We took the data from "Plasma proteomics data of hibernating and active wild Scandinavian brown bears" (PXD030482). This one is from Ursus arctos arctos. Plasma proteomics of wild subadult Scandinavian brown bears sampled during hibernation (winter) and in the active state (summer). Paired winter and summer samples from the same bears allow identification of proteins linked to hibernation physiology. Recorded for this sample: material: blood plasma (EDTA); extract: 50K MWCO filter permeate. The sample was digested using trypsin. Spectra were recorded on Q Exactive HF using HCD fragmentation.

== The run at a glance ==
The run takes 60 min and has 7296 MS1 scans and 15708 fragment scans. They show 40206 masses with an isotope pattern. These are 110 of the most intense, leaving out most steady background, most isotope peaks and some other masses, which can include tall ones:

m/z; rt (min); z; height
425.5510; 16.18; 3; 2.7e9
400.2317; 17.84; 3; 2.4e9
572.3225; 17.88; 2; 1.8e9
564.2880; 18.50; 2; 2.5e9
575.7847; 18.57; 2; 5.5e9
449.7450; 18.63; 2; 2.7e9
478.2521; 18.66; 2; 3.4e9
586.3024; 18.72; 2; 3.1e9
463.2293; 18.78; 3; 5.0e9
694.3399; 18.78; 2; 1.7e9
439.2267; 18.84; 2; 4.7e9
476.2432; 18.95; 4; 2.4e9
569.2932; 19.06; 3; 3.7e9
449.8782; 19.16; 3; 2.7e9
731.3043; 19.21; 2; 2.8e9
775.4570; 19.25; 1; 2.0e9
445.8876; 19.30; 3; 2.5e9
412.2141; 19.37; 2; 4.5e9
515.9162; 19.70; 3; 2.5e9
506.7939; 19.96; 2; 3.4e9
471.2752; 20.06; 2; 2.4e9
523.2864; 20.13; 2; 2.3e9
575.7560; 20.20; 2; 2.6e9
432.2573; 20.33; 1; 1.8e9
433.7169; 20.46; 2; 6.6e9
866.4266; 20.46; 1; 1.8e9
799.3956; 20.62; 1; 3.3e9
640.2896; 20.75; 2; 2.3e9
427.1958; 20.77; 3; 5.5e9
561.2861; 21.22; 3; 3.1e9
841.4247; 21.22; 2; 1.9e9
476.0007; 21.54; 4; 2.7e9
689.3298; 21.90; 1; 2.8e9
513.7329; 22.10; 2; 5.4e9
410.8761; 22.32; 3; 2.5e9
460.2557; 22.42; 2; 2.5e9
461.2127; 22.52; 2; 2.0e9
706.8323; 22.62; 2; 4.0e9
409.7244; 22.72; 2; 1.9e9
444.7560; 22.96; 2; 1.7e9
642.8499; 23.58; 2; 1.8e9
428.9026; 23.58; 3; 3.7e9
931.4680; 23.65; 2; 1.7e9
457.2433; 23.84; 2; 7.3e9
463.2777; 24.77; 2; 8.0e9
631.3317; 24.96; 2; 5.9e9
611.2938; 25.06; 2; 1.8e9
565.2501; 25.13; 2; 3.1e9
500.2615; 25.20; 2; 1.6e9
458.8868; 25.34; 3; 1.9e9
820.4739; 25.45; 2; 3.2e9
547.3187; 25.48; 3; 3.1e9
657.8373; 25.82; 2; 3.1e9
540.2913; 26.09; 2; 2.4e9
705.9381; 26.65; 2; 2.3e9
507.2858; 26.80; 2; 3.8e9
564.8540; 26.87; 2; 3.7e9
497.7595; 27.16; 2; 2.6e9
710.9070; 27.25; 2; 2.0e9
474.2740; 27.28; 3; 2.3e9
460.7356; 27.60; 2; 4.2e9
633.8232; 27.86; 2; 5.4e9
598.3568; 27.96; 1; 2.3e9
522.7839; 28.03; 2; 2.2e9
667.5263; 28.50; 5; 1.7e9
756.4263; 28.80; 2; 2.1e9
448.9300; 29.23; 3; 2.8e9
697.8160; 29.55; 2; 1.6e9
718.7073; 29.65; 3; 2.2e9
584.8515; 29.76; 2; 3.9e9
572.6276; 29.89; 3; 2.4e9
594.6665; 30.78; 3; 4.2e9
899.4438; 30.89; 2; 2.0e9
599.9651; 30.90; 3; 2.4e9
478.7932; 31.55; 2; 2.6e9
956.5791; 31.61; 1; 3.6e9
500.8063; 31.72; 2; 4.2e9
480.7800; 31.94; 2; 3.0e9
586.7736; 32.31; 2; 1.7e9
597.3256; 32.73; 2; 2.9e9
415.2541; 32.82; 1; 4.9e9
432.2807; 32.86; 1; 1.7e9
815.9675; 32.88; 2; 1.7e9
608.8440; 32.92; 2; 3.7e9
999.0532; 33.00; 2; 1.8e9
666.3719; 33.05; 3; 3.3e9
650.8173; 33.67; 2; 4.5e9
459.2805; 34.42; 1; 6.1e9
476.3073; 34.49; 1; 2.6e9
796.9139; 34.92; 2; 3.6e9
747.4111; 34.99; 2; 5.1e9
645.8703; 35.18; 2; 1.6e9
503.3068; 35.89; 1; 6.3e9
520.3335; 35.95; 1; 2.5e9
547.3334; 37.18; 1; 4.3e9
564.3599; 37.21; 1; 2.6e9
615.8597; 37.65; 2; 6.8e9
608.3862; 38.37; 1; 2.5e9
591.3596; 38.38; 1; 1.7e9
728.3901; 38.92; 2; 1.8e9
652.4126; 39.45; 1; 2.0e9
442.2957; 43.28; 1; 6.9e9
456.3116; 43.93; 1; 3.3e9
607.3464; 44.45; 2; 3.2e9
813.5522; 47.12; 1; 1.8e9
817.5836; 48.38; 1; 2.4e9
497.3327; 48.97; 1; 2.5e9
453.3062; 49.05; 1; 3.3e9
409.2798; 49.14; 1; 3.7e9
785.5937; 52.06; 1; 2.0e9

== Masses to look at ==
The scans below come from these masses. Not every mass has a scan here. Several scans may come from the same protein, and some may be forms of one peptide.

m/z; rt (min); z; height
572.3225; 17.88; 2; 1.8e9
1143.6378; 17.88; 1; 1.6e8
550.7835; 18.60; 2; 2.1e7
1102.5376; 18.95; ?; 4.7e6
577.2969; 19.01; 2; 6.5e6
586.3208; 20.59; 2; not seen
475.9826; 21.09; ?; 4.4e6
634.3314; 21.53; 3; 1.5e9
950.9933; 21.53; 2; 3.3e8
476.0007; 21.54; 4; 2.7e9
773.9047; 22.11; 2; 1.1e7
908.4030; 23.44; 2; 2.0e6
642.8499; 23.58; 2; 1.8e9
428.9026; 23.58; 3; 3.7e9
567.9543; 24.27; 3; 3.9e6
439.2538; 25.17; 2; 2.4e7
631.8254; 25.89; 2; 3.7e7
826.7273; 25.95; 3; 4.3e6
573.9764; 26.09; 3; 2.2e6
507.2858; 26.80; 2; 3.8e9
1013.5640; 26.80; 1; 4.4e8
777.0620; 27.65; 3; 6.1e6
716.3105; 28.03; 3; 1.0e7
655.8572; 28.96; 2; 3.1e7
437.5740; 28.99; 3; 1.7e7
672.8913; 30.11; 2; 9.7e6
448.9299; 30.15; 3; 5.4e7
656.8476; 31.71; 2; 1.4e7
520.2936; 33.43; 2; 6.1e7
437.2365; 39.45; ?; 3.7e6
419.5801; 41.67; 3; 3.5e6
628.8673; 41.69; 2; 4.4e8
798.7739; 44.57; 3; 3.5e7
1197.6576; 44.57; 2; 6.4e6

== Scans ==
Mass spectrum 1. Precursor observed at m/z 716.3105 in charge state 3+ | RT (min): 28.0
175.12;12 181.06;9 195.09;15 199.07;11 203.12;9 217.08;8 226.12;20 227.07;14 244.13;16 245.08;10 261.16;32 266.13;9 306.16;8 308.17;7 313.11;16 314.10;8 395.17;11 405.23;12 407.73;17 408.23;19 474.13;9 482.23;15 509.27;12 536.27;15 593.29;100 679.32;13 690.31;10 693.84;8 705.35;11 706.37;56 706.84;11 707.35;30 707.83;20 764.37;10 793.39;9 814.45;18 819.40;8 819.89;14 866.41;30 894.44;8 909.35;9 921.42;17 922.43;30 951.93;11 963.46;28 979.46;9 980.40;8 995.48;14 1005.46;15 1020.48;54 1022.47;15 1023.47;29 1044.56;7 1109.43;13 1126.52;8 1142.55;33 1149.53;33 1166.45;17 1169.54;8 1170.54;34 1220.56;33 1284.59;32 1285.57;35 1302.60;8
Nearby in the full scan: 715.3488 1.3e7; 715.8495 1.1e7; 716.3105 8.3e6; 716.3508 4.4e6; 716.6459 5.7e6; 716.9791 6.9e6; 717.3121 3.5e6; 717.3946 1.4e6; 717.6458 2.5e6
Interpreted peaks:
175.12,y1 +R
306.16,y2 +M
405.23,y3 +V
536.27,y4 +M
593.29,y5 +G
706.37,y6 +L
866.41,y7 +C(+57.02)
963.46,y8 +P
482.23,y8(2+)
1020.48,y9 +G
1149.53,y10 +E
1220.56,y11 +A
679.32,y12(2+) +H
707.83,y13(2+) +G
764.37,y14(2+) +L
951.93,y17(2+) +SC(+57.02)Q
245.08,b2 +ED
819.40,y15-H2O(2+)
819.89,y15-NH3(2+)
227.07,b2-H2O
314.10,b3-H2O
474.13,b4-H2O
909.35,b8-H2O
980.40,b9-H2O
1109.43,b10-H2O
1166.45,b11-H2O
217.08,a2
195.09,GH internal
266.13,GHA internal
308.17,LGH internal
395.17,GHAE internal
Sequence: EDSC(+57.02)QLGHAEGPC(+57.02)LGMVMR
Chance of being right: 99%
From: Protein AMBP (LOC103678663, A0A384DH26, Ursus maritimus)

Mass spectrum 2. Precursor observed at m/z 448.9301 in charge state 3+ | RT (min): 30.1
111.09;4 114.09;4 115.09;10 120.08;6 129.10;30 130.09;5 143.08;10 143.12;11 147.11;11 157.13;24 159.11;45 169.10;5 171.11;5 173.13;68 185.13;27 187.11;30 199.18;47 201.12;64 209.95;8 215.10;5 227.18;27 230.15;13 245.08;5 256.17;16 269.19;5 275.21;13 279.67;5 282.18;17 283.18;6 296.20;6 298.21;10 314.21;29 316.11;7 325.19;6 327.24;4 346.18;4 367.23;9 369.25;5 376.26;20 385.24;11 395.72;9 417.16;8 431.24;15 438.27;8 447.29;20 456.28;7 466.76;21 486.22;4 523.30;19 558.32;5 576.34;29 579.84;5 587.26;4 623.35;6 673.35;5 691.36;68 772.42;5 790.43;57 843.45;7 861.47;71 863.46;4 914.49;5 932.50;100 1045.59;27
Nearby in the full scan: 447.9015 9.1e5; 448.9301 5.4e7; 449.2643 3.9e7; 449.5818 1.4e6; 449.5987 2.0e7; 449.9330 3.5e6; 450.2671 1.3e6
Interpreted peaks:
147.11,y1 +K
275.21,y2 +K
376.26,y3 +T
447.29,y4 +A
576.34,y5 +E
691.36,y6 +D
346.18,y6(2+)
790.43,y7 +V
395.72,y7(2+)
861.47,y8 +A
431.24,y8(2+)
932.50,y9 +A
466.76,y9(2+)
1045.59,y10 +L
523.30,y10(2+)
579.84,y11(2+) +L
623.35,y12(2+) +S
187.11,b2 +VS
129.10,y1-H2O
130.09,y1-NH3
558.32,y5-H2O
279.67,y5-H2O(2+)
673.35,y6-H2O
772.42,y7-H2O
914.49,y9-H2O
169.10,b2-H2O
282.18,b3-H2O
159.11,a2
115.09,AA-CO internal
143.08,AA internal
143.12,AV-CO internal
157.13,LA-CO internal
171.11,AV internal
173.13,SL-CO internal
185.13,LA internal
199.18,LL-CO internal
201.12,SL internal
215.10,VD internal
227.18,LL internal
230.15,TK internal
245.08,DE internal
256.17,LAA internal
296.20,SLL-H2O internal
298.21,LLA internal
314.21,SLL internal
316.11,DEA internal
369.25,LLAA internal
385.24,SLLA internal
417.16,DEAT internal
Sequence: VSLLAAVDEATKK
Chance of being right: 99%
From: Apolipoprotein A-I (APOA1, A0A452S0P0, Ursus americanus)

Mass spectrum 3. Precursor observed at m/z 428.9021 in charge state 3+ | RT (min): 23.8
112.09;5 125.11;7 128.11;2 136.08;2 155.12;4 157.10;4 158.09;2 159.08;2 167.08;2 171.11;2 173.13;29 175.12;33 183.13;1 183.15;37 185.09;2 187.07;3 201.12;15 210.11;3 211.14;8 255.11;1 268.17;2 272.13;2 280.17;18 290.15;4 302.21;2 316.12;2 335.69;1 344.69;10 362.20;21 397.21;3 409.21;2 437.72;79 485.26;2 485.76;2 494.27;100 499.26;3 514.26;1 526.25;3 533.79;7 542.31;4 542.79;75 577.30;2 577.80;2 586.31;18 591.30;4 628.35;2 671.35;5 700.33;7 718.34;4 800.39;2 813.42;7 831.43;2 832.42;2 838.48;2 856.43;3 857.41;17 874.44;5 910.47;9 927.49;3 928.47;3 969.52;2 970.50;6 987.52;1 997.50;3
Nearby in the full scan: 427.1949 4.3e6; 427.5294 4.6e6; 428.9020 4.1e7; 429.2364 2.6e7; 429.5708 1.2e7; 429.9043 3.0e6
Interpreted peaks:
175.12,y1 +R
290.15,y2 +D
280.17,y4(2+) +LR
344.69,y5(2+) +E
409.21,y6(2+) +E
874.44,y7 +G
437.72,y7(2+)
987.52,y8 +L
494.27,y8(2+)
542.79,y9(2+) +P
362.20,y9(3+)
586.31,y10(2+) +S
201.12,b2 +LS
158.09,y1-NH3
272.13,y2-H2O
542.31,y4-NH3
671.35,y5-NH3
335.69,y5-H2O(2+)
800.39,y6-NH3
856.43,y7-H2O
857.41,y7-NH3
969.52,y8-H2O
970.50,y8-NH3
485.26,y8-H2O(2+)
485.76,y8-NH3(2+)
533.79,y9-H2O(2+)
577.30,y10-H2O(2+)
577.80,y10-NH3(2+)
173.13,a2
157.10,SP-CO internal
159.08,GE-CO internal
167.08,SP-H2O internal
171.11,LG internal
183.15,PL-CO internal
185.09,SP internal
187.07,GE internal
211.14,PL internal
268.17,PLG internal
316.12,GEE internal
397.21,PLGE internal
514.26,ELRD internal
526.25,PLGEE internal
112.09,Imm-R-NH3
Sequence: LSPLGEELRDR
Chance of being right: 99%
From: Apolipoprotein A-I (APOA1, A0A452S0P0, Ursus americanus)

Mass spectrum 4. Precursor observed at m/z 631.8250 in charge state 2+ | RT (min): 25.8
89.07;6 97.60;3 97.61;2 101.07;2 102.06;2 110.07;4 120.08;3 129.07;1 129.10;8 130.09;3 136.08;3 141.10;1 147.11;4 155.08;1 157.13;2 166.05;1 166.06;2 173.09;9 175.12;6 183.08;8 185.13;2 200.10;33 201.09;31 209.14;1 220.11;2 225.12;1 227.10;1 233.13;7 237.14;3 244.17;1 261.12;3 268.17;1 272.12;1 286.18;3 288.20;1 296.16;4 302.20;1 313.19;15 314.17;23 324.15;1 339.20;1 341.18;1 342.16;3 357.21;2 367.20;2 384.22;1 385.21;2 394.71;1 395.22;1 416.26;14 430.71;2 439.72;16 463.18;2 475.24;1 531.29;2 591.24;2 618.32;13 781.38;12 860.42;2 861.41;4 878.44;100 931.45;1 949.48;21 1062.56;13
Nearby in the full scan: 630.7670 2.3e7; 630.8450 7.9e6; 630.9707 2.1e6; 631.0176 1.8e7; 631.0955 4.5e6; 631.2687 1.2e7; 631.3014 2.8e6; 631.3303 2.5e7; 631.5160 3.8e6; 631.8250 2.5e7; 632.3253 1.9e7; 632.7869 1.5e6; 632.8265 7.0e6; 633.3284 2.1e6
Interpreted peaks:
175.12,y1 +R
288.20,y2 +L
416.26,y3 +Q
531.29,y4 +D
618.32,y5 +S
781.38,y6 +Y
878.44,y7 +P
439.72,y7(2+)
949.48,y8 +A
475.24,y8(2+)
1062.56,y9 +L
201.09,b2 +AQ(+0.98)
314.17,b3 +L
385.21,b4 +A
860.42,y7-H2O
861.41,y7-NH3
430.71,y7-H2O(2+)
183.08,b2-H2O
296.16,b3-H2O
367.20,b4-H2O
173.09,a2
286.18,a3
357.21,a4
157.13,LA-CO internal
185.13,LA internal
233.13,PY-CO internal
261.12,PY internal
463.18,PYSD internal
591.24,PYSDQ internal
101.07,Imm-Q
136.08,Imm-Y
Sequence: AQ(+0.98)LAPYSDQLR
Chance of being right: 85%
Next best: AQLAPYSDQLR with an M+1 precursor (10%)
Deamidation and a 13C precursor both add about 1 Da.
From: Apolipoprotein A-I (APOA1, A0A452S0P0, Ursus americanus)

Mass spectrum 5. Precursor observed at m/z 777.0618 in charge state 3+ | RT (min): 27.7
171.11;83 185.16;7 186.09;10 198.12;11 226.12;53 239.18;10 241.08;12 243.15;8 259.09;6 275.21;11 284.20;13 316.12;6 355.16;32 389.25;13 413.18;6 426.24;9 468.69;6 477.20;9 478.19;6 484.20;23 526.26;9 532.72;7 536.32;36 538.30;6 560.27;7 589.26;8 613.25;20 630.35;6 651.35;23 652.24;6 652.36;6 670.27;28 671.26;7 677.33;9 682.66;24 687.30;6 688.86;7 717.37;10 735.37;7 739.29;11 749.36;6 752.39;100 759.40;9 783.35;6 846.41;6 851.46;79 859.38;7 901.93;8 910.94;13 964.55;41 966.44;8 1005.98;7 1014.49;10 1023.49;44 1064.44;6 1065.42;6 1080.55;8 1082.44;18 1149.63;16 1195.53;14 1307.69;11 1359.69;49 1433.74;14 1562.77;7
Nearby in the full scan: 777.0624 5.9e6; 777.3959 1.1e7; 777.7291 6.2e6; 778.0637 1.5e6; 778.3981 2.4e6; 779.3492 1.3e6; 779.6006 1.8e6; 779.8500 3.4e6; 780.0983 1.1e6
Interpreted peaks:
275.21,y2 +KK
389.25,y3 +N
536.32,y4 +F
651.35,y5 +D
752.39,y6 +T
851.46,y7 +V
426.24,y7(2+)
964.55,y8 +L
1149.63,y10 +GQ
1307.69,y12 +GT
688.86,y13(2+) +S(-18.01)
1433.74,y14 +G
717.37,y14(2+)
1562.77,y15 +E
846.41,y16(2+) +E
910.94,y17(2+) +E
1023.49,y19(2+) +PQ
682.66,y19(3+)
171.11,b2 +AV
284.20,b3 +L
735.37,y6-NH3
538.30,y9-NH3(2+)
1359.69,y13-NH3
901.93,y17-H2O(2+)
1014.49,y19-H2O(2+)
186.09,GQ internal
198.12,PQ-CO internal
226.12,PQ internal
241.08,EE-H2O internal
243.15,NK internal
259.09,EE internal
316.12,EEG internal
355.16,PQE internal
478.19,TDFN internal
484.20,PQEE internal
613.25,PQEEE internal
670.27,PQEEEG internal
Sequence: AVLPQEEEGS(-18.01)GTGQLVTDFNKK
Chance of being right: 80%
Next best: AVLPQEEEGSGT(-18.01)GQLVTDFNKK (10%)
Positional isomers that this scan does not fully resolve.
From: Protein AMBP (LOC103678663, A0A384DH26, Ursus maritimus)

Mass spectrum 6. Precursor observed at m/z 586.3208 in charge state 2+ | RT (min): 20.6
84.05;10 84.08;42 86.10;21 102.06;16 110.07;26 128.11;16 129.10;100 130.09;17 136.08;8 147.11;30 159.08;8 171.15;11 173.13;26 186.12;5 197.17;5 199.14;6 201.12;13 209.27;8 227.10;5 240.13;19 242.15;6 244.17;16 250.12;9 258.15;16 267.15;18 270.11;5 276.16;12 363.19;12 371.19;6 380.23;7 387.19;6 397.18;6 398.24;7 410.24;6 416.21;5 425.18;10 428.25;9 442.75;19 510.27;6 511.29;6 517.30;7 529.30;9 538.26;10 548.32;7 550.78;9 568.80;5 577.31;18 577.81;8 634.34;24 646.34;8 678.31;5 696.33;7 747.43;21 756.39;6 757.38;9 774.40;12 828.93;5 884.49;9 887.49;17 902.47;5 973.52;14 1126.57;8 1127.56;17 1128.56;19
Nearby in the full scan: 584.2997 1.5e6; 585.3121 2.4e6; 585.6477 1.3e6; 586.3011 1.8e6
Interpreted peaks:
147.11,y1 +K
276.16,y2 +E
517.30,y4 +LQ
646.34,y5 +E
774.40,y6 +Q
887.49,y7 +L
398.24,b3 +(+27.99)-QKL
129.10,y1-H2O
130.09,y1-NH3
258.15,y2-H2O
387.19,y3-NH3
756.39,y6-H2O
757.38,y6-NH3
267.15,b2-H2O
380.23,b3-H2O
577.31,prec-H2O(2+)
577.81,prec-NH3(2+)
371.19,LQE internal
84.05,Imm-E-H2O
84.08,Imm-K-NH3
86.10,Imm-L/I
102.06,Imm-E
Sequence: (+27.99)-QKLQELQEK
Chance of being right: 80%
Next best: QK(+27.99)LQELQEK (10%)
Positional isomers that this scan does not fully resolve.
From: Apolipoprotein A-I (APOA1, A0A452S0P0, Ursus americanus)

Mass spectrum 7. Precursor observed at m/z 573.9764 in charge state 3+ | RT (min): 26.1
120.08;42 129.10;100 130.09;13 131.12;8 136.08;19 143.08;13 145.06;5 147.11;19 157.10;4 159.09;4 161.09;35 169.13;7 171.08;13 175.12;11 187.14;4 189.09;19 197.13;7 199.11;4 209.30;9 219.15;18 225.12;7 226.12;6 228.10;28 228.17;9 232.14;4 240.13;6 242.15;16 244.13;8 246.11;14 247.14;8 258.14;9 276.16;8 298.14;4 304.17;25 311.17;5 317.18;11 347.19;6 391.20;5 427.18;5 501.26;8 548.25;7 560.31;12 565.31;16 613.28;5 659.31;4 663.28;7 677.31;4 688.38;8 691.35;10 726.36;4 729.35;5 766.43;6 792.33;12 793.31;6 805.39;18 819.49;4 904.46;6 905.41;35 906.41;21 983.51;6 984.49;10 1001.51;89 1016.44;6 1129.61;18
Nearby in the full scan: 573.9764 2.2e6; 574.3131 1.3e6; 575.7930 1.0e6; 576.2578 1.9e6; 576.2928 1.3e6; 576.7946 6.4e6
Interpreted peaks:
147.11,y1 +K
276.16,y2 +E
560.31,y5 +GNL
691.35,y6 +M
805.39,y7 +N
904.46,y8 +V
1001.51,y9 +P
501.26,y9(2+)
1129.61,y10 +K
565.31,y10(2+)
688.38,y12(2+) +FV
766.43,y14(2+) +GV
189.09,b2 +TS
246.11,b3 +G
129.10,y1-H2O
130.09,y1-NH3
258.14,y2-H2O
983.51,y9-H2O
984.49,y9-NH3
171.08,b2-H2O
228.10,b3-H2O
161.09,a2
145.06,SG internal
157.10,GV internal
169.13,PV-CO internal
197.13,PV internal
219.15,VF-CO internal
226.12,SGV-H2O internal
228.17,VK internal
244.13,SGV internal
247.14,VF internal
304.17,GVF internal
311.17,PVN internal
391.20,SGVF internal
613.28,PVNMGN internal
120.08,Imm-F
Sequence: TSGVFVKPVNMGNLEK
Chance of being right: 99%
From: Exostosin-like 2 (EXTL2, A0A452R712, Ursus americanus)

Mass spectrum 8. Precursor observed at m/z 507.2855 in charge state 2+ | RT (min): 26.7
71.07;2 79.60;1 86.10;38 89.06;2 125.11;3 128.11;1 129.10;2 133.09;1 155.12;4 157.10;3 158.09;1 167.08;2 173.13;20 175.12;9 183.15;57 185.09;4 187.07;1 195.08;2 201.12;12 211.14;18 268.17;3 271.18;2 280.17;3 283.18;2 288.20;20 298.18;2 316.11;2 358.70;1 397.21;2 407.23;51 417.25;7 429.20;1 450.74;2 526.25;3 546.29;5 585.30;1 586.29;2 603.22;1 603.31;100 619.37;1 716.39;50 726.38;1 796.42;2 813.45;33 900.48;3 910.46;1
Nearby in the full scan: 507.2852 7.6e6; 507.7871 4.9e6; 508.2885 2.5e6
Compared with scan 3, the neutral mass is about 271.13 Da lighter. The peaks in common include scan 3's b2 and y1. Moved by the same mass, divided by the ion's charge: that scan's y7 to 603.31 (y5 here), y8 to 716.39 (y6 here), y8(2+) to 358.70 (y6(2+) here), y9(2+) to 407.23 (y7(2+) here), y10(2+) to 450.74 (y8(2+) here).
Interpreted peaks:
175.12,y1 +R
288.20,y2 +L
417.25,y3 +E
546.29,y4 +E
603.31,y5 +G
716.39,y6 +L
358.70,y6(2+)
813.45,y7 +P
407.23,y7(2+)
900.48,y8 +S
450.74,y8(2+)
201.12,b2 +LS
298.18,b3 +P
158.09,y1-NH3
271.18,y2-NH3
585.30,y5-H2O
586.29,y5-NH3
796.42,y7-NH3
280.17,b3-H2O
173.13,a2
157.10,SP-CO internal
167.08,SP-H2O internal
183.15,PL-CO internal
185.09,SP internal
187.07,GE internal
211.14,PL internal
268.17,PLG internal
316.11,GEE internal
397.21,PLGE internal
429.20,LGEE internal
526.25,PLGEE internal
86.10,Imm-L/I
Sequence: LSPLGEELR
Chance of being right: 99%
From: Apolipoprotein A-I (APOA1, A0A452S0P0, Ursus americanus)

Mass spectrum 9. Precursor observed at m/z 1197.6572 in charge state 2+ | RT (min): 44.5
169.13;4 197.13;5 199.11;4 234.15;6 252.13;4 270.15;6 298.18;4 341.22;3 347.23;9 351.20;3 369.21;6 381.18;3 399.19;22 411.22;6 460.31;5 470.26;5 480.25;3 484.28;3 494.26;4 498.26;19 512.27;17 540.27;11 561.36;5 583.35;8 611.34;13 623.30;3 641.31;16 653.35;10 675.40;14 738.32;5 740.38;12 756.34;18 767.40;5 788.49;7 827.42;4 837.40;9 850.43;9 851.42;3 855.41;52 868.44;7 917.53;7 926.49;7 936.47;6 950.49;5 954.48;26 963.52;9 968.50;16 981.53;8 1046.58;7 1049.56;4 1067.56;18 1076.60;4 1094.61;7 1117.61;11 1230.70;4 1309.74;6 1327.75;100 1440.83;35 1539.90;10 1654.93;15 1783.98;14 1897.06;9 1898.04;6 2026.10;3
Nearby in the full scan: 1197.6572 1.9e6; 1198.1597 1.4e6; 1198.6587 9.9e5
Interpreted peaks:
234.15,y2 +SK
347.23,y3 +L
460.31,y4 +I
561.36,y5 +T
675.40,y6 +N
788.49,y7 +I
917.53,y8 +E
1046.58,y9 +E
1117.61,y10 +A
1230.70,y11 +L
1327.75,y12 +P
1440.83,y13 +L
1539.90,y14 +V
1654.93,y15 +D
1783.98,y16 +E
1897.06,y17 +L
2026.10,y18 +E
197.13,b2 +VP
298.18,b3 +T
369.21,b4 +A
498.26,b5 +E
611.34,b6 +L
740.38,b7 +E
855.41,b8 +D
954.48,b9 +V
1067.56,b10 +L
1309.74,y12-H2O
351.20,b4-H2O
480.25,b5-H2O
837.40,b8-H2O
936.47,b9-H2O
1049.56,b10-H2O
169.13,a2
341.22,a4
470.26,a5
583.35,a6
827.42,a8
926.49,a9
199.11,PT internal
252.13,PTA-H2O internal
270.15,PTA internal
399.19,PTAE internal
411.22,PLAE internal
512.27,PTAEL internal
540.27,PLAEE internal
641.31,PTAELE internal
653.35,PLAEEI internal
Sequence: VPTAELEDVLPLAEEINTILSK
Chance of being right: 99%
From: Vitamin D-binding protein (GC, A0A452TH18, Ursus maritimus)

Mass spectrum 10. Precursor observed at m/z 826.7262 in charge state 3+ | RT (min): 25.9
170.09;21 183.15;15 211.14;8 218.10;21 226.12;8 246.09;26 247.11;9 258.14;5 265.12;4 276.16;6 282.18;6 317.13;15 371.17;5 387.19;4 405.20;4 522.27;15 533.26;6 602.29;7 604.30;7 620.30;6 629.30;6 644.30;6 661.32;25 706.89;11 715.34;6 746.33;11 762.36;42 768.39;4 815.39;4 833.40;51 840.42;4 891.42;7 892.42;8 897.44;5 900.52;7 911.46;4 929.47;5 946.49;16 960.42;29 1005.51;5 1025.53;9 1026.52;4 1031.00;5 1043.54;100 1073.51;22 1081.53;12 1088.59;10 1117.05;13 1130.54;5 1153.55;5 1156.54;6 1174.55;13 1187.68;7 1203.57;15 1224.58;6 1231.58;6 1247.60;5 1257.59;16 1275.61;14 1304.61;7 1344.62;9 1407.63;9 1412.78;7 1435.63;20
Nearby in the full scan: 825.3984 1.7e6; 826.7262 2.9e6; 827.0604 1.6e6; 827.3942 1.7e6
Interpreted peaks:
276.16,y2 +EK
405.20,y3 +E
533.26,y4 +Q
604.30,y5 +A
661.32,y6 +G
762.36,y7 +T
833.40,y8 +A
946.49,y9 +L
1043.54,y10 +P
522.27,y10(2+)
1203.57,y11 +C(+57.02)
602.29,y11(2+)
1304.61,y12 +T
1031.00,y19(2+)
1081.53,y20(2+) +T
1117.05,y21(2+) +A
246.09,b2 +NM
317.13,b3 +A
960.42,b9
1073.51,b10 +I
1174.55,b11 +T
1275.61,b12 +T
1435.63,b13 +C(+57.02)
258.14,y2-H2O
815.39,y8-H2O
1025.53,y10-H2O
1026.52,y10-NH3
644.30,y12-NH3(2+)
1156.54,b11-H2O
1257.59,b12-H2O
629.30,b12-H2O(2+)
218.10,a2
1247.60,a12
1407.63,a13
183.15,PL-CO internal
211.14,PL internal
282.18,PLA internal
371.17,C(+57.02)PL internal
Sequence: NMATGDRVDITTC(+57.02)PLATGAQEEK
Chance of being right: 99%
From: Cystatin E/M (CST6, A0A452S472, Ursus americanus)

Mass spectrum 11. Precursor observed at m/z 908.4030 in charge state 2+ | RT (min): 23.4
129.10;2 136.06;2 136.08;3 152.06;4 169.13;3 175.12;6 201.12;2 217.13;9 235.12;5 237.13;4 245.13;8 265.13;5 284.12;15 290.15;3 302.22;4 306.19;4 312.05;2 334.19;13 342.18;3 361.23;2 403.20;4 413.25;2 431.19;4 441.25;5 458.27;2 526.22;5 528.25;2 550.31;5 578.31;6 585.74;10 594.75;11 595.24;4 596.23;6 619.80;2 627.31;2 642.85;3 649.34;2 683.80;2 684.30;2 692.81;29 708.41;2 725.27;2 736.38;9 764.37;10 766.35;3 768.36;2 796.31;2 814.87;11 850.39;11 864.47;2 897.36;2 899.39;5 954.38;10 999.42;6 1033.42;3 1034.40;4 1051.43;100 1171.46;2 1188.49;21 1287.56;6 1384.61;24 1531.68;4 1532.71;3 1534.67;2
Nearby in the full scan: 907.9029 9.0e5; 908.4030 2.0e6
Interpreted peaks:
175.12,y1 +R
596.23,y4 +C(+57.02)C(+57.02)T
725.27,y5 +E
796.31,y6 +A
897.36,y7 +T
954.38,y8 +G
1051.43,y9 +P
526.22,y9(2+)
1188.49,y10 +H
594.75,y10(2+)
1287.56,y11 +V
1384.61,y12 +P
692.81,y12(2+)
1531.68,y13 +F
766.35,y13(2+)
814.87,y14(2+) +P
850.39,y15(2+) +A
284.12,b3 +DAP
431.19,b4 +F
528.25,b5 +P
627.31,b6 +V
764.37,b7 +H
1033.42,y9-H2O
1034.40,y9-NH3
1171.46,y10-NH3
585.74,y10-H2O(2+)
683.80,y12-H2O(2+)
403.20,a4
736.38,a7
899.39,prec-NH3(2+)
217.13,PF-CO internal
235.12,HP internal
237.13,VH internal
245.13,PF internal
334.19,PVH internal
342.18,PFP internal
441.25,PFPV internal
578.31,PFPVH internal
684.30,y12-H2O(2+)+i
Sequence: DAPFPVHPGTAEC(+57.02)C(+57.02)TR with an M+1 precursor
Chance of being right: 99%
From: Vitamin D-binding protein (GC, A0A452TH18, Ursus maritimus)

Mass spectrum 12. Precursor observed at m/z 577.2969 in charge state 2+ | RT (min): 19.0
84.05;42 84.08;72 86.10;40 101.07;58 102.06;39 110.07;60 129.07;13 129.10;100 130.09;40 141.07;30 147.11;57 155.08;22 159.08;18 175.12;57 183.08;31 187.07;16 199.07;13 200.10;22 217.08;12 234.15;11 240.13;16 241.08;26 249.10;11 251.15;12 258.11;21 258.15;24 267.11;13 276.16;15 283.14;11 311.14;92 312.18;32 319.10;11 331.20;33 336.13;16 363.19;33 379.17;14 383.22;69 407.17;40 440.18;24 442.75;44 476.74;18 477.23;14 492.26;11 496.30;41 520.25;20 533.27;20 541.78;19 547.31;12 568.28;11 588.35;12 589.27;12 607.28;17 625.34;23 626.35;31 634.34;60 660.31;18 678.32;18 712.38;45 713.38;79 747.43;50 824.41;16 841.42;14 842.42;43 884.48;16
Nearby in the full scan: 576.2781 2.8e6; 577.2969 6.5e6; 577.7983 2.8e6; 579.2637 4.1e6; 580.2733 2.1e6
Interpreted peaks:
147.11,y1 +K
276.16,y2 +E
363.19,y3 +S
547.31,y5 +AL
634.34,y6 +S
747.43,y7 +L
884.48,y8 +H
442.75,y8(2+)
541.78,y10(2+) +SE(-18.01)
159.08,b2 +AS
407.17,b4 +E(-18.01)H
520.25,b5 +L
607.28,b6 +S
678.32,b7 +A
129.10,y1-H2O
130.09,y1-NH3
258.15,y2-H2O
533.27,y10-NH3(2+)
141.07,b2-H2O
589.27,b6-H2O
660.31,b7-H2O
379.17,a4
492.26,a5
336.13,SE(-18.01)H internal
84.05,Imm-E-H2O
84.08,Imm-K-NH3
86.10,Imm-L/I
102.06,Imm-E
110.07,Imm-H
Sequence: ASE(-18.01)HLSALSEK
Chance of being right: 60%
Next best: AS(-18.01)EHLSALSEK (30%)
Positional isomers that this scan does not fully resolve.
From: Apolipoprotein A-I (APOA1, A0A452S0P0, Ursus americanus)

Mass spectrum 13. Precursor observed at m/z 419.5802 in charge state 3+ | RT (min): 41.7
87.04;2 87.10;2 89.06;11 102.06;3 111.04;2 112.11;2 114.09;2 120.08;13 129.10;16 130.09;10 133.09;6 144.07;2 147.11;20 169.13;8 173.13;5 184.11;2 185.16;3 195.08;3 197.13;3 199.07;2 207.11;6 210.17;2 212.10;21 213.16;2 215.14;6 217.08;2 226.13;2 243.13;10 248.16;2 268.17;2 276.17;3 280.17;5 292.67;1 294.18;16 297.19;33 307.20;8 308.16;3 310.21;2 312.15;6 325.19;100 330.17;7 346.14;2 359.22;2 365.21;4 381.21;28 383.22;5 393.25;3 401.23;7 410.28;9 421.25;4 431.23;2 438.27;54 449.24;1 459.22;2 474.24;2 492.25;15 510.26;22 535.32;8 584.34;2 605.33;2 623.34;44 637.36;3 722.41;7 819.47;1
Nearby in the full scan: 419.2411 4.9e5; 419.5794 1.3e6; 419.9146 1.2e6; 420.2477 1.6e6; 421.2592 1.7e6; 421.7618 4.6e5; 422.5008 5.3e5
Interpreted peaks:
147.11,y1 +K
294.18,y2 +F
381.21,y3 +S
510.26,y4 +E
623.34,y5 +L
722.41,y6 +V
819.47,y7 +P
212.10,b2 +(+26.02)-QG
325.19,b3 +L
438.27,b4 +L
535.32,b5 +P
129.10,y1-H2O
130.09,y1-NH3
276.17,y2-H2O
492.25,y4-H2O
605.33,y5-H2O
401.23,y7-H2O(2+)
195.08,b2-NH3
308.16,b3-NH3
421.25,b4-NH3
184.11,a2
297.19,a3
410.28,a4
169.13,PV-CO internal
185.16,VL-CO internal
197.13,PV internal
199.07,ES-H2O internal
213.16,VL internal
215.14,LE-CO internal
217.08,ES internal
243.13,LE internal
310.21,LPV internal
312.15,LES-H2O internal
330.17,LES internal
102.06,Imm-E
120.08,Imm-F
Sequence: (+26.02)-QGLLPVLESFK
Chance of being right: 90%
From: Apolipoprotein A-I (APOA1, A0A452S0P0, Ursus americanus)

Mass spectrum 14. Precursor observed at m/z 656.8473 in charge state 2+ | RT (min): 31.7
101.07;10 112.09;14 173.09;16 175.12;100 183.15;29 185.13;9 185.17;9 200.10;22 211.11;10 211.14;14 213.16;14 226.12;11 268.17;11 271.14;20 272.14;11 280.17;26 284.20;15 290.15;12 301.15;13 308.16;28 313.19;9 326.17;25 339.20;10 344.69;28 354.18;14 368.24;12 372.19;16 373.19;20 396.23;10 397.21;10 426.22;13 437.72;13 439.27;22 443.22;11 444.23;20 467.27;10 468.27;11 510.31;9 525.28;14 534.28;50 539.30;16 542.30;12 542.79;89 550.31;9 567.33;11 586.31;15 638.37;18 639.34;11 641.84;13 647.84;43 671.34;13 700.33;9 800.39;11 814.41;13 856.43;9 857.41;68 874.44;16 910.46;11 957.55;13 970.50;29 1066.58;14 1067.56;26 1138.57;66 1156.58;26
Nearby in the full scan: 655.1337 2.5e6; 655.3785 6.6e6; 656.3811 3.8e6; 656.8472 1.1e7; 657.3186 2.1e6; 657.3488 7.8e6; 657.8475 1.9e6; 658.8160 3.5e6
Against scan 3, the neutral mass is about 28.00 Da heavier. Shared peaks include that scan's y1, y2, y5(2+), y7, y7(2+), y9(2+) and y10(2+).
Interpreted peaks:
175.12,y1 +R
290.15,y2 +D
344.69,y5(2+) +ELR
874.44,y7 +GE
437.72,y7(2+)
542.79,y9(2+) +PL
586.31,y10(2+) +S
326.17,b3 +(+27.99)-LSP
1138.57,b10
272.14,y2-H2O
542.30,y4-NH3
671.34,y5-NH3
800.39,y6-NH3
856.43,y7-H2O
857.41,y7-NH3
970.50,y8-NH3
1067.56,y9-NH3
534.28,y9-NH3(2+)
211.11,b2-H2O
308.16,b3-H2O
647.84,prec-H2O(2+)
183.15,PL-CO internal
211.14,PL internal
268.17,PLG internal
397.21,PLGE internal
639.34,PLGEEL internal
112.09,Imm-R-NH3
Sequence: (+27.99)-LSPLGEELRDR
Chance of being right: 90%
From: Apolipoprotein A-I (APOA1, A0A452S0P0, Ursus americanus)

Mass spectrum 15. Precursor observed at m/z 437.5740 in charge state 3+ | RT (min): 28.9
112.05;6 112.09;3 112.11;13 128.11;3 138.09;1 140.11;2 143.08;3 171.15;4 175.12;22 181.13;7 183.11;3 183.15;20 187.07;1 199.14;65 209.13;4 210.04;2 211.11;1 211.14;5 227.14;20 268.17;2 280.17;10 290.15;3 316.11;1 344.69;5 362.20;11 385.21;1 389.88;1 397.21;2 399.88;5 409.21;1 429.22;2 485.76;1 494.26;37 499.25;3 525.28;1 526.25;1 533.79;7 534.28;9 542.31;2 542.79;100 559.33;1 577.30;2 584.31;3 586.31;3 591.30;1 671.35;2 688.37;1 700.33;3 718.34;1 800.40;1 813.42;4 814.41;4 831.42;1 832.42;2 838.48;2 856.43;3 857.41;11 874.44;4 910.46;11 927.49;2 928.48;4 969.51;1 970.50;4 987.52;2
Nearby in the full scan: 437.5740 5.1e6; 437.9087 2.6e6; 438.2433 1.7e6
Compared with scan 3, this peptide measures about 26.02 Da heavier. Recurring here: that scan's y5(2+), y6(2+), y7, y8, y8(2+), y9(2+), y9(3+) and y10(2+). Moved by the same mass: that scan's b2 to 227.14.
Interpreted peaks:
175.12,y1 +R
290.15,y2 +D
559.33,y4 +LR
280.17,y4(2+)
688.37,y5 +E
344.69,y5(2+)
409.21,y6(2+) +E
874.44,y7 +G
987.52,y8 +L
494.26,y8(2+)
542.79,y9(2+) +P
362.20,y9(3+)
586.31,y10(2+) +S
140.11,b1 +(+26.02)-L
227.14,b2 +S
429.22,y3-NH3
542.31,y4-NH3
671.35,y5-NH3
800.40,y6-NH3
856.43,y7-H2O
857.41,y7-NH3
969.51,y8-H2O
970.50,y8-NH3
485.76,y8-NH3(2+)
533.79,y9-H2O(2+)
534.28,y9-NH3(2+)
577.30,y10-H2O(2+)
209.13,b2-H2O
112.11,a1
199.14,a2
183.15,PL-CO internal
187.07,GE internal
211.14,PL internal
268.17,PLG internal
316.11,GEE internal
397.21,PLGE internal
526.25,PLGEE internal
112.09,Imm-R-NH3
Sequence: (+26.02)-LSPLGEELRDR
Chance of being right: 85%
From: Apolipoprotein A-I (APOA1, A0A452S0P0, Ursus americanus)

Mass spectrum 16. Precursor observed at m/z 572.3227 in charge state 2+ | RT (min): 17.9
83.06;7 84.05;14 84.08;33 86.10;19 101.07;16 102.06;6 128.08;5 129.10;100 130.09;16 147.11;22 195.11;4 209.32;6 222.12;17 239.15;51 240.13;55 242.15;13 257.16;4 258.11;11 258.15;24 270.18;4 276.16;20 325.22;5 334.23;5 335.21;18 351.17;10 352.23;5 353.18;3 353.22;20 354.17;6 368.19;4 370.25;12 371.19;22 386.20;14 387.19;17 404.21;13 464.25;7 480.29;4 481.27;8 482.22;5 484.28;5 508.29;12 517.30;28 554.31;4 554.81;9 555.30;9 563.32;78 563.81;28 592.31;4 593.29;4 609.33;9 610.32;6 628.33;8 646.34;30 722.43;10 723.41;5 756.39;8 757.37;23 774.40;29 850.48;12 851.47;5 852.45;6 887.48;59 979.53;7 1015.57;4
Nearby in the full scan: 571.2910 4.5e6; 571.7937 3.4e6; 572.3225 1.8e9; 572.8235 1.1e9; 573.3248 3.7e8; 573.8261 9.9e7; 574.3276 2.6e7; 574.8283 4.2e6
Interpreted peaks:
147.11,y1 +K
276.16,y2 +E
404.21,y3 +Q
517.30,y4 +L
646.34,y5 +E
774.40,y6 +Q
887.48,y7 +L
508.29,y8(2+) +K
257.16,b2 +QK
370.25,b3 +L
129.10,y1-H2O
130.09,y1-NH3
258.15,y2-H2O
386.20,y3-H2O
387.19,y3-NH3
628.33,y5-H2O
756.39,y6-H2O
757.37,y6-NH3
239.15,b2-H2O
240.13,b2-NH3
352.23,b3-H2O
353.22,b3-NH3
480.29,b4-H2O
481.27,b4-NH3
609.33,b5-H2O
610.32,b5-NH3
722.43,b6-H2O
723.41,b6-NH3
850.48,b7-H2O
979.53,b8-H2O
101.07,a1
563.32,prec-H2O(2+)
563.81,prec-NH3(2+)
242.15,LQ internal
258.11,QE internal
353.18,LQE-H2O internal
371.19,LQE internal
484.28,LQEL internal
84.05,Imm-E-H2O
84.08,Imm-K-NH3
86.10,Imm-L/I
102.06,Imm-E
Sequence: QKLQELQEK
Chance of being right: 99%
From: Apolipoprotein A-I (APOA1, A0A452S0P0, Ursus americanus)

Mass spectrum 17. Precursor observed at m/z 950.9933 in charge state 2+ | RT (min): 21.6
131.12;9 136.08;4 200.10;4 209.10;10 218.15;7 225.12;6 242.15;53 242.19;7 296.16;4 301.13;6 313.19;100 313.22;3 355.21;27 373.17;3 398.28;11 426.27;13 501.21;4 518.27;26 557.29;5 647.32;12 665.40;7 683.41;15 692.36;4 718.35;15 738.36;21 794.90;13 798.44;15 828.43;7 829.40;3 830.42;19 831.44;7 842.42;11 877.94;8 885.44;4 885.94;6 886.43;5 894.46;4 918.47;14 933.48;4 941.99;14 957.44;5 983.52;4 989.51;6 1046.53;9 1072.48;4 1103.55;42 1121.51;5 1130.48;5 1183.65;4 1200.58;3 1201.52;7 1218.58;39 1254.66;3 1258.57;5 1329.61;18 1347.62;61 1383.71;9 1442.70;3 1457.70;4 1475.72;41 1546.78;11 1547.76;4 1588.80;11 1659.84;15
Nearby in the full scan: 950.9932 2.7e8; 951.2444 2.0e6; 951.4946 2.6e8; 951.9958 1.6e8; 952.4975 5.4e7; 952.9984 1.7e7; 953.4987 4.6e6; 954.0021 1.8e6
Interpreted peaks:
218.15,y2 +AK
355.21,y3 +H
518.27,y4 +Y
647.32,y5 +E
718.35,y6 +A
831.44,y7 +L
918.47,y8 +S
989.51,y9 +A
1046.53,y10 +G
1103.55,y11 +G
1218.58,y12 +D
1347.62,y13 +E
1475.72,y14 +K
738.36,y14(2+)
1588.80,y15 +L
794.90,y15(2+)
1659.84,y16 +A
830.42,y16(2+)
894.46,y17(2+) +Q
242.15,b2 +LQ
313.19,b3 +A
426.27,b4 +L
683.41,b6 +KE
798.44,b7 +D
983.52,b10 +GGA
1254.66,b13 +SLA
1383.71,b14 +E
692.36,b14(2+)
1546.78,b15 +Y
842.42,b16(2+) +H
877.94,b17(2+) +A
1329.61,y13-H2O
1457.70,y14-H2O
885.44,y17-H2O(2+)
885.94,y17-NH3(2+)
225.12,b2-NH3
296.16,b3-NH3
665.40,b6-H2O
398.28,a4
941.99,prec-H2O(2+)
200.10,QA internal
209.10,HA internal
242.19,LK internal
301.13,YH internal
373.17,KED internal
501.21,AEYH internal
136.08,Imm-Y
Sequence: LQALKEDGGASLAEYHAK
Chance of being right: 99%
From: Apolipoprotein A-I (APOA1, A0A452S0P0, Ursus americanus)

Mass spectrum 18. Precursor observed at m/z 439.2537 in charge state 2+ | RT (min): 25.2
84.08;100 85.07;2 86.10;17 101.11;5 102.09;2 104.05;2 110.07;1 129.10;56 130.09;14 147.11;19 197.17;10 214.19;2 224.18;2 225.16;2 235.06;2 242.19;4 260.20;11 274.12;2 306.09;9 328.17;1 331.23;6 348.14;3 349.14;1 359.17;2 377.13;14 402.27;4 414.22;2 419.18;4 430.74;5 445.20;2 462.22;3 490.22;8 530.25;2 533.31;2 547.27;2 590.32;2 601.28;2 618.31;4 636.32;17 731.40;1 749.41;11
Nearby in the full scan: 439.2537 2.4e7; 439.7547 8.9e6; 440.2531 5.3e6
Interpreted peaks:
147.11,y1 +K
260.20,y2 +L
331.23,y3 +A
402.27,y4 +A
533.31,y5 +M
636.32,y6 +C
749.41,y7 +L
242.19,b2 +KL
547.27,b5 +CMA
618.31,b6 +A
731.40,b7 +L
129.10,y1-H2O
130.09,y1-NH3
224.18,b2-H2O
225.16,b2-NH3
328.17,b3-NH3
530.25,b5-NH3
601.28,b6-NH3
101.11,a1
214.19,a2
590.32,a6
430.74,prec-NH3(2+)
274.12,MAA internal
306.09,CMA internal
348.14,LCM internal
377.13,CMAA internal
419.18,LCMA internal
84.08,Imm-K-NH3
86.10,Imm-L/I
104.05,Imm-M
Sequence: KLCMAALK
Chance of being right: 99%
From: Vitamin D-binding protein (GC, A0A452TH18, Ursus maritimus)

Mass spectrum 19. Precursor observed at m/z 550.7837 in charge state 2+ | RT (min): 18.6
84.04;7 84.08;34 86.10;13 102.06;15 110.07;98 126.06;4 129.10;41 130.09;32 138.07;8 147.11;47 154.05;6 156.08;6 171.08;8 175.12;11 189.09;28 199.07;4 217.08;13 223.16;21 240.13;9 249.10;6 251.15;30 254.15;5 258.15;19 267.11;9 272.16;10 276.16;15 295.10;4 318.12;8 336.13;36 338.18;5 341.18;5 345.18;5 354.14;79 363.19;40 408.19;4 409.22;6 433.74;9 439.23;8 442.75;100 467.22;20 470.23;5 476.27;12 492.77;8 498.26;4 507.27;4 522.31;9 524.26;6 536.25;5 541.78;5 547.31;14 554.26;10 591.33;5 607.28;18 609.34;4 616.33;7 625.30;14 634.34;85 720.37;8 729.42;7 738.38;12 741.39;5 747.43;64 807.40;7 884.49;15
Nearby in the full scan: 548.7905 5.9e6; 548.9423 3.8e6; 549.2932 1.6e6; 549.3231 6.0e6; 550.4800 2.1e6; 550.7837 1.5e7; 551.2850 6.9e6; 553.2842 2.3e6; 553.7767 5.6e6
Interpreted peaks:
147.11,y1 +K
276.16,y2 +E
363.19,y3 +S
476.27,y4 +L
547.31,y5 +A
634.34,y6 +S
747.43,y7 +L
884.49,y8 +H
442.75,y8(2+)
507.27,y9(2+) +E
217.08,b2 +SE
354.14,b3 +H
467.22,b4 +L
554.26,b5 +S
625.30,b6 +A
738.38,b7 +L
129.10,y1-H2O
130.09,y1-NH3
258.15,y2-H2O
345.18,y3-H2O
616.33,y6-H2O
729.42,y7-H2O
433.74,y8-H2O(2+)
498.26,y9-H2O(2+)
199.07,b2-H2O
336.13,b3-H2O
536.25,b5-H2O
607.28,b6-H2O
720.37,b7-H2O
807.40,b8-H2O
189.09,a2
439.23,a4
541.78,prec-H2O(2+)
223.16,HL-CO internal
249.10,EH-H2O internal
251.15,HL internal
254.15,LSA-H2O internal
267.11,EH internal
272.16,LSA internal
338.18,HLS internal
409.22,HLSA internal
84.04,Imm-E-H2O
84.08,Imm-K-NH3
86.10,Imm-L/I
102.06,Imm-E
110.07,Imm-H
Sequence: SEHLSALSEK
Chance of being right: 99%
From: Apolipoprotein A-I (APOA1, A0A452S0P0, Ursus americanus)

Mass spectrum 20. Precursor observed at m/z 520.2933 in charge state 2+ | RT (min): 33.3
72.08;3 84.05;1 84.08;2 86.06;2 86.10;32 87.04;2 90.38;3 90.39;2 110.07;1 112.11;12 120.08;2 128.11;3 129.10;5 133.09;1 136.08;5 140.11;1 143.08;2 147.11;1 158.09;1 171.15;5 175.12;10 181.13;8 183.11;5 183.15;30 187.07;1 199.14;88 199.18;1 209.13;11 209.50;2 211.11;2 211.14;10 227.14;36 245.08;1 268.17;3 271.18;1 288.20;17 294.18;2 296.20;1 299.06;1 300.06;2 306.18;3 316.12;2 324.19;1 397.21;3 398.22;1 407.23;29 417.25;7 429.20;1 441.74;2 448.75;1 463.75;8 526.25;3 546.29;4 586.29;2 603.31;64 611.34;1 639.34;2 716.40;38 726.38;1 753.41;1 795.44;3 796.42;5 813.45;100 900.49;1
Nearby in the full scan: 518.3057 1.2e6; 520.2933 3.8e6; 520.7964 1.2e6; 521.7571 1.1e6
Against scan 8, this peptide measures about 26.02 Da heavier. The peaks in common include that scan's y1, y2, y3, y4, y5, y6, y7 and y7(2+). Moved by the same mass: that scan's b2 to 227.14, b3 to 324.19.
Interpreted peaks:
175.12,y1 +R
288.20,y2 +L
417.25,y3 +E
546.29,y4 +E
603.31,y5 +G
716.40,y6 +L
813.45,y7 +P
407.23,y7(2+)
140.11,b1 +(+26.02)-L
227.14,b2 +S
324.19,b3 +P
158.09,y1-NH3
271.18,y2-NH3
586.29,y5-NH3
795.44,y7-H2O
796.42,y7-NH3
398.22,y7-H2O(2+)
441.74,y8-H2O(2+)
209.13,b2-H2O
306.18,b3-H2O
112.11,a1
199.14,a2
296.20,a3
183.15,PL-CO internal
187.07,GE internal
211.14,PL internal
268.17,PLG internal
316.12,GEE internal
397.21,PLGE internal
429.20,LGEE internal
526.25,PLGEE internal
639.34,PLGEEL internal
84.05,Imm-E-H2O
86.10,Imm-L/I
Sequence: (+26.02)-LSPLGEELR
Chance of being right: 75%
From: Apolipoprotein A-I (APOA1, A0A452S0P0, Ursus americanus), if the peptide is right

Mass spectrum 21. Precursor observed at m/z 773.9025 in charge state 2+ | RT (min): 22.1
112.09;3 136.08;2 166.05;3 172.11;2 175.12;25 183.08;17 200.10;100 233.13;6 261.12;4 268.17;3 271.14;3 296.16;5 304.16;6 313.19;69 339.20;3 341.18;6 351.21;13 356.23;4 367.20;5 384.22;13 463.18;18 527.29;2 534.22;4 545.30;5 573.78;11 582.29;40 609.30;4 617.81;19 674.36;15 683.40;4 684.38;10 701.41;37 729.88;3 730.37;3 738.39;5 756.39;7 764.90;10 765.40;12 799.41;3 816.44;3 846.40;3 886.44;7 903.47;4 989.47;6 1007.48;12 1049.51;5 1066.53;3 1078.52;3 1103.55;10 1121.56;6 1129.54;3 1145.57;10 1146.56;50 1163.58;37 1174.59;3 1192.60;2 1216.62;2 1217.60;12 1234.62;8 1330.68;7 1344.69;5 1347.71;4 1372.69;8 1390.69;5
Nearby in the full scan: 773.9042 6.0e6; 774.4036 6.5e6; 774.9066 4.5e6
Interpreted peaks:
175.12,y1 +R
304.16,y2 +E
701.41,y5 +QLR
816.44,y6 +D
903.47,y7 +S
1066.53,y8 +Y
1163.58,y9 +P
582.29,y9(2+)
1234.62,y10 +A
617.81,y10(2+)
1347.71,y11 +L
674.36,y11(2+)
738.39,y12(2+) +Q
200.10,b2 +AQ
313.19,b3 +L
384.22,b4 +A
846.40,b8
1372.69,b12
683.40,y5-H2O
684.38,y5-NH3
799.41,y6-NH3
886.44,y7-NH3
1049.51,y8-NH3
1145.57,y9-H2O
1146.56,y9-NH3
573.78,y9-NH3(2+)
1216.62,y10-H2O
1217.60,y10-NH3
609.30,y10-NH3(2+)
1330.68,y11-NH3
729.88,y12-NH3(2+)
183.08,b2-NH3
296.16,b3-NH3
367.20,b4-NH3
172.11,a2
356.23,a4
1344.69,a12
764.90,prec-H2O(2+)
765.40,prec-NH3(2+)
233.13,PY-CO internal
261.12,PY internal
463.18,PYSD internal
527.29,QLRE internal
112.09,Imm-R-NH3
136.08,Imm-Y
730.37,y12-NH3(2+)+i
Sequence: AQLAPYSDQLRER
Chance of being right: 99%
From: Apolipoprotein A-I (APOA1, A0A452S0P0, Ursus americanus)

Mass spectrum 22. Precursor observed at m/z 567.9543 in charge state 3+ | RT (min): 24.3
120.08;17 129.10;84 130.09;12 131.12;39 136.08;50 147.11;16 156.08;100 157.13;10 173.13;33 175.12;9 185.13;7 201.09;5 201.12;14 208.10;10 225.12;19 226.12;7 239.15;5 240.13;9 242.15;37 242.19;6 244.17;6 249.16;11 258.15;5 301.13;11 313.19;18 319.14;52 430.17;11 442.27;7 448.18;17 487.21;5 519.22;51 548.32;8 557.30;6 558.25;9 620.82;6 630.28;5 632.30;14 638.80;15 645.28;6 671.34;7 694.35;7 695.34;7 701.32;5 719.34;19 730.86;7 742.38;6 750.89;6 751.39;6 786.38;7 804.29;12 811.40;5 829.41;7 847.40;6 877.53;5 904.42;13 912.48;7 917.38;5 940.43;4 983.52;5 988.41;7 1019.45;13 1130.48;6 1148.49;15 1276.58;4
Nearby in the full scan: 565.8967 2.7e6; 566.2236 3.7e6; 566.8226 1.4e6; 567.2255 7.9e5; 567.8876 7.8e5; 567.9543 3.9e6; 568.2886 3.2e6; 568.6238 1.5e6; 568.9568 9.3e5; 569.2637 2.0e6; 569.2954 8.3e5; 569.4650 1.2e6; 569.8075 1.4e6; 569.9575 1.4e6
Compared with scan 17, this peptide measures about 199.13 Da lighter. Shared peaks include scan 17's b2, b3 and b10. Moved by the same mass: that scan's y3 to 156.08 (y1 here), y4 to 319.14 (y2 here), y5 to 448.18 (y3 here), y6 to 519.22 (y4 here), y7 to 632.30 (y5 here).
Interpreted peaks:
156.08,y1 +H
319.14,y2 +Y
448.18,y3 +E
519.22,y4 +A
632.30,y5 +L
719.34,y6 +S
847.40,y8 +GA
904.42,y9 +G
1019.45,y10 +D
1148.49,y11 +E
1276.58,y12 +K
638.80,y12(2+)
695.34,y13(2+) +L
730.86,y14(2+) +A
242.15,b2 +LQ
313.19,b3 +A
912.48,b9
983.52,b10 +A
301.13,y2-H2O
430.17,y3-H2O
701.32,y6-H2O
1130.48,y11-H2O
630.28,y12-NH3(2+)
786.38,y15-NH3(2+)
225.12,b2-NH3
157.13,AL-CO internal
173.13,SL-CO internal
185.13,AL internal
201.09,AE internal
201.12,SL internal
240.13,KE-H2O internal
242.19,LK internal
258.15,KE internal
442.27,ALKE internal
136.08,Imm-Y
Sequence: LQALKEDGGASLAEYH
Chance of being right: 99%
From: Apolipoprotein A-I (APOA1, A0A452S0P0, Ursus americanus)

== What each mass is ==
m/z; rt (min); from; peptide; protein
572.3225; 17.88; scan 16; QKLQELQEK; APOA1
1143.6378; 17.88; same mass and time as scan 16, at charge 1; QKLQELQEK; APOA1
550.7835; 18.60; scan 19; SEHLSALSEK; APOA1
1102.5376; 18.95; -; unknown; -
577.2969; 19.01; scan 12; ASE(-18.01)HLSALSEK (site uncertain); APOA1
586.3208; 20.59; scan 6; (+27.99)-QKLQELQEK (site uncertain); APOA1
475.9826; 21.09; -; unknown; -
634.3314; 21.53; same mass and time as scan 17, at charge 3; LQALKEDGGASLAEYHAK; APOA1
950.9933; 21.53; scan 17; LQALKEDGGASLAEYHAK; APOA1
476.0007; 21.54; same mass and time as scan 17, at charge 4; LQALKEDGGASLAEYHAK; APOA1
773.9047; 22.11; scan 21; AQLAPYSDQLRER; APOA1
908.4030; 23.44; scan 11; DAPFPVHPGTAEC(+57.02)C(+57.02)TR with an M+1 precursor; Vitamin D-binding protein (A0A452TH18)
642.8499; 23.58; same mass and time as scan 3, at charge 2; LSPLGEELRDR; APOA1
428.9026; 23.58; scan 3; LSPLGEELRDR; APOA1
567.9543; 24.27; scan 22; LQALKEDGGASLAEYH; APOA1
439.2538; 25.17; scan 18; KLCMAALK; Vitamin D-binding protein (A0A452TH18)
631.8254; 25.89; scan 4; AQ(+0.98)LAPYSDQLR; APOA1
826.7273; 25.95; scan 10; NMATGDRVDITTC(+57.02)PLATGAQEEK; CST6
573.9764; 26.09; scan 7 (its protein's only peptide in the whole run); TSGVFVKPVNMGNLEK; EXTL2 (rests on one peptide)
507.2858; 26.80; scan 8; LSPLGEELR; APOA1
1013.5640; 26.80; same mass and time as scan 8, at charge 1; LSPLGEELR; APOA1
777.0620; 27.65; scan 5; AVLPQEEEGS(-18.01)GTGQLVTDFNKK (site uncertain); Protein AMBP (A0A384DH26)
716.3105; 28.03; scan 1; EDSC(+57.02)QLGHAEGPC(+57.02)LGMVMR; Protein AMBP (A0A384DH26)
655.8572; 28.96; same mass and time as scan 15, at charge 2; (+26.02)-LSPLGEELRDR; APOA1
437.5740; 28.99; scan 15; (+26.02)-LSPLGEELRDR; APOA1
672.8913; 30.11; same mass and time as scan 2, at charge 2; VSLLAAVDEATKK; APOA1
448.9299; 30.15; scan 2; VSLLAAVDEATKK; APOA1
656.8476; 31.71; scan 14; (+27.99)-LSPLGEELRDR; APOA1
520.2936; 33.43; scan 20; (+26.02)-LSPLGEELR (uncertain); APOA1, if the peptide is right
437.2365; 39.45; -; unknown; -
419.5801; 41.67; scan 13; (+26.02)-QGLLPVLESFK; APOA1
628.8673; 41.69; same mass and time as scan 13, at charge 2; (+26.02)-QGLLPVLESFK; APOA1
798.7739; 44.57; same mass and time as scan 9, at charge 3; VPTAELEDVLPLAEEINTILSK; Vitamin D-binding protein (A0A452TH18)
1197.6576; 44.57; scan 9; VPTAELEDVLPLAEEINTILSK; Vitamin D-binding protein (A0A452TH18)

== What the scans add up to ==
- Scans 1 and 5: 2 peptides of Protein AMBP (LOC103678663, A0A384DH26, Ursus maritimus). These scans cover residues 206-246 of its 352 residues.
- Scans 2, 3, 4, 6, 8, 12, 13, 14, 15, 16, 17, 19, 21 and 22: 11 peptides of Apolipoprotein A-I (APOA1, A0A452S0P0, Ursus americanus). These scans cover residues 155-174, 184-196, 201-229 and 239-262 of its 266 residues. Scan 20 may belong here too.
- Scans 9, 11 and 18: 3 peptides of Vitamin D-binding protein (GC, A0A452TH18, Ursus maritimus). These scans cover residues 186-201, 207-214 and 330-351 of its 561 residues.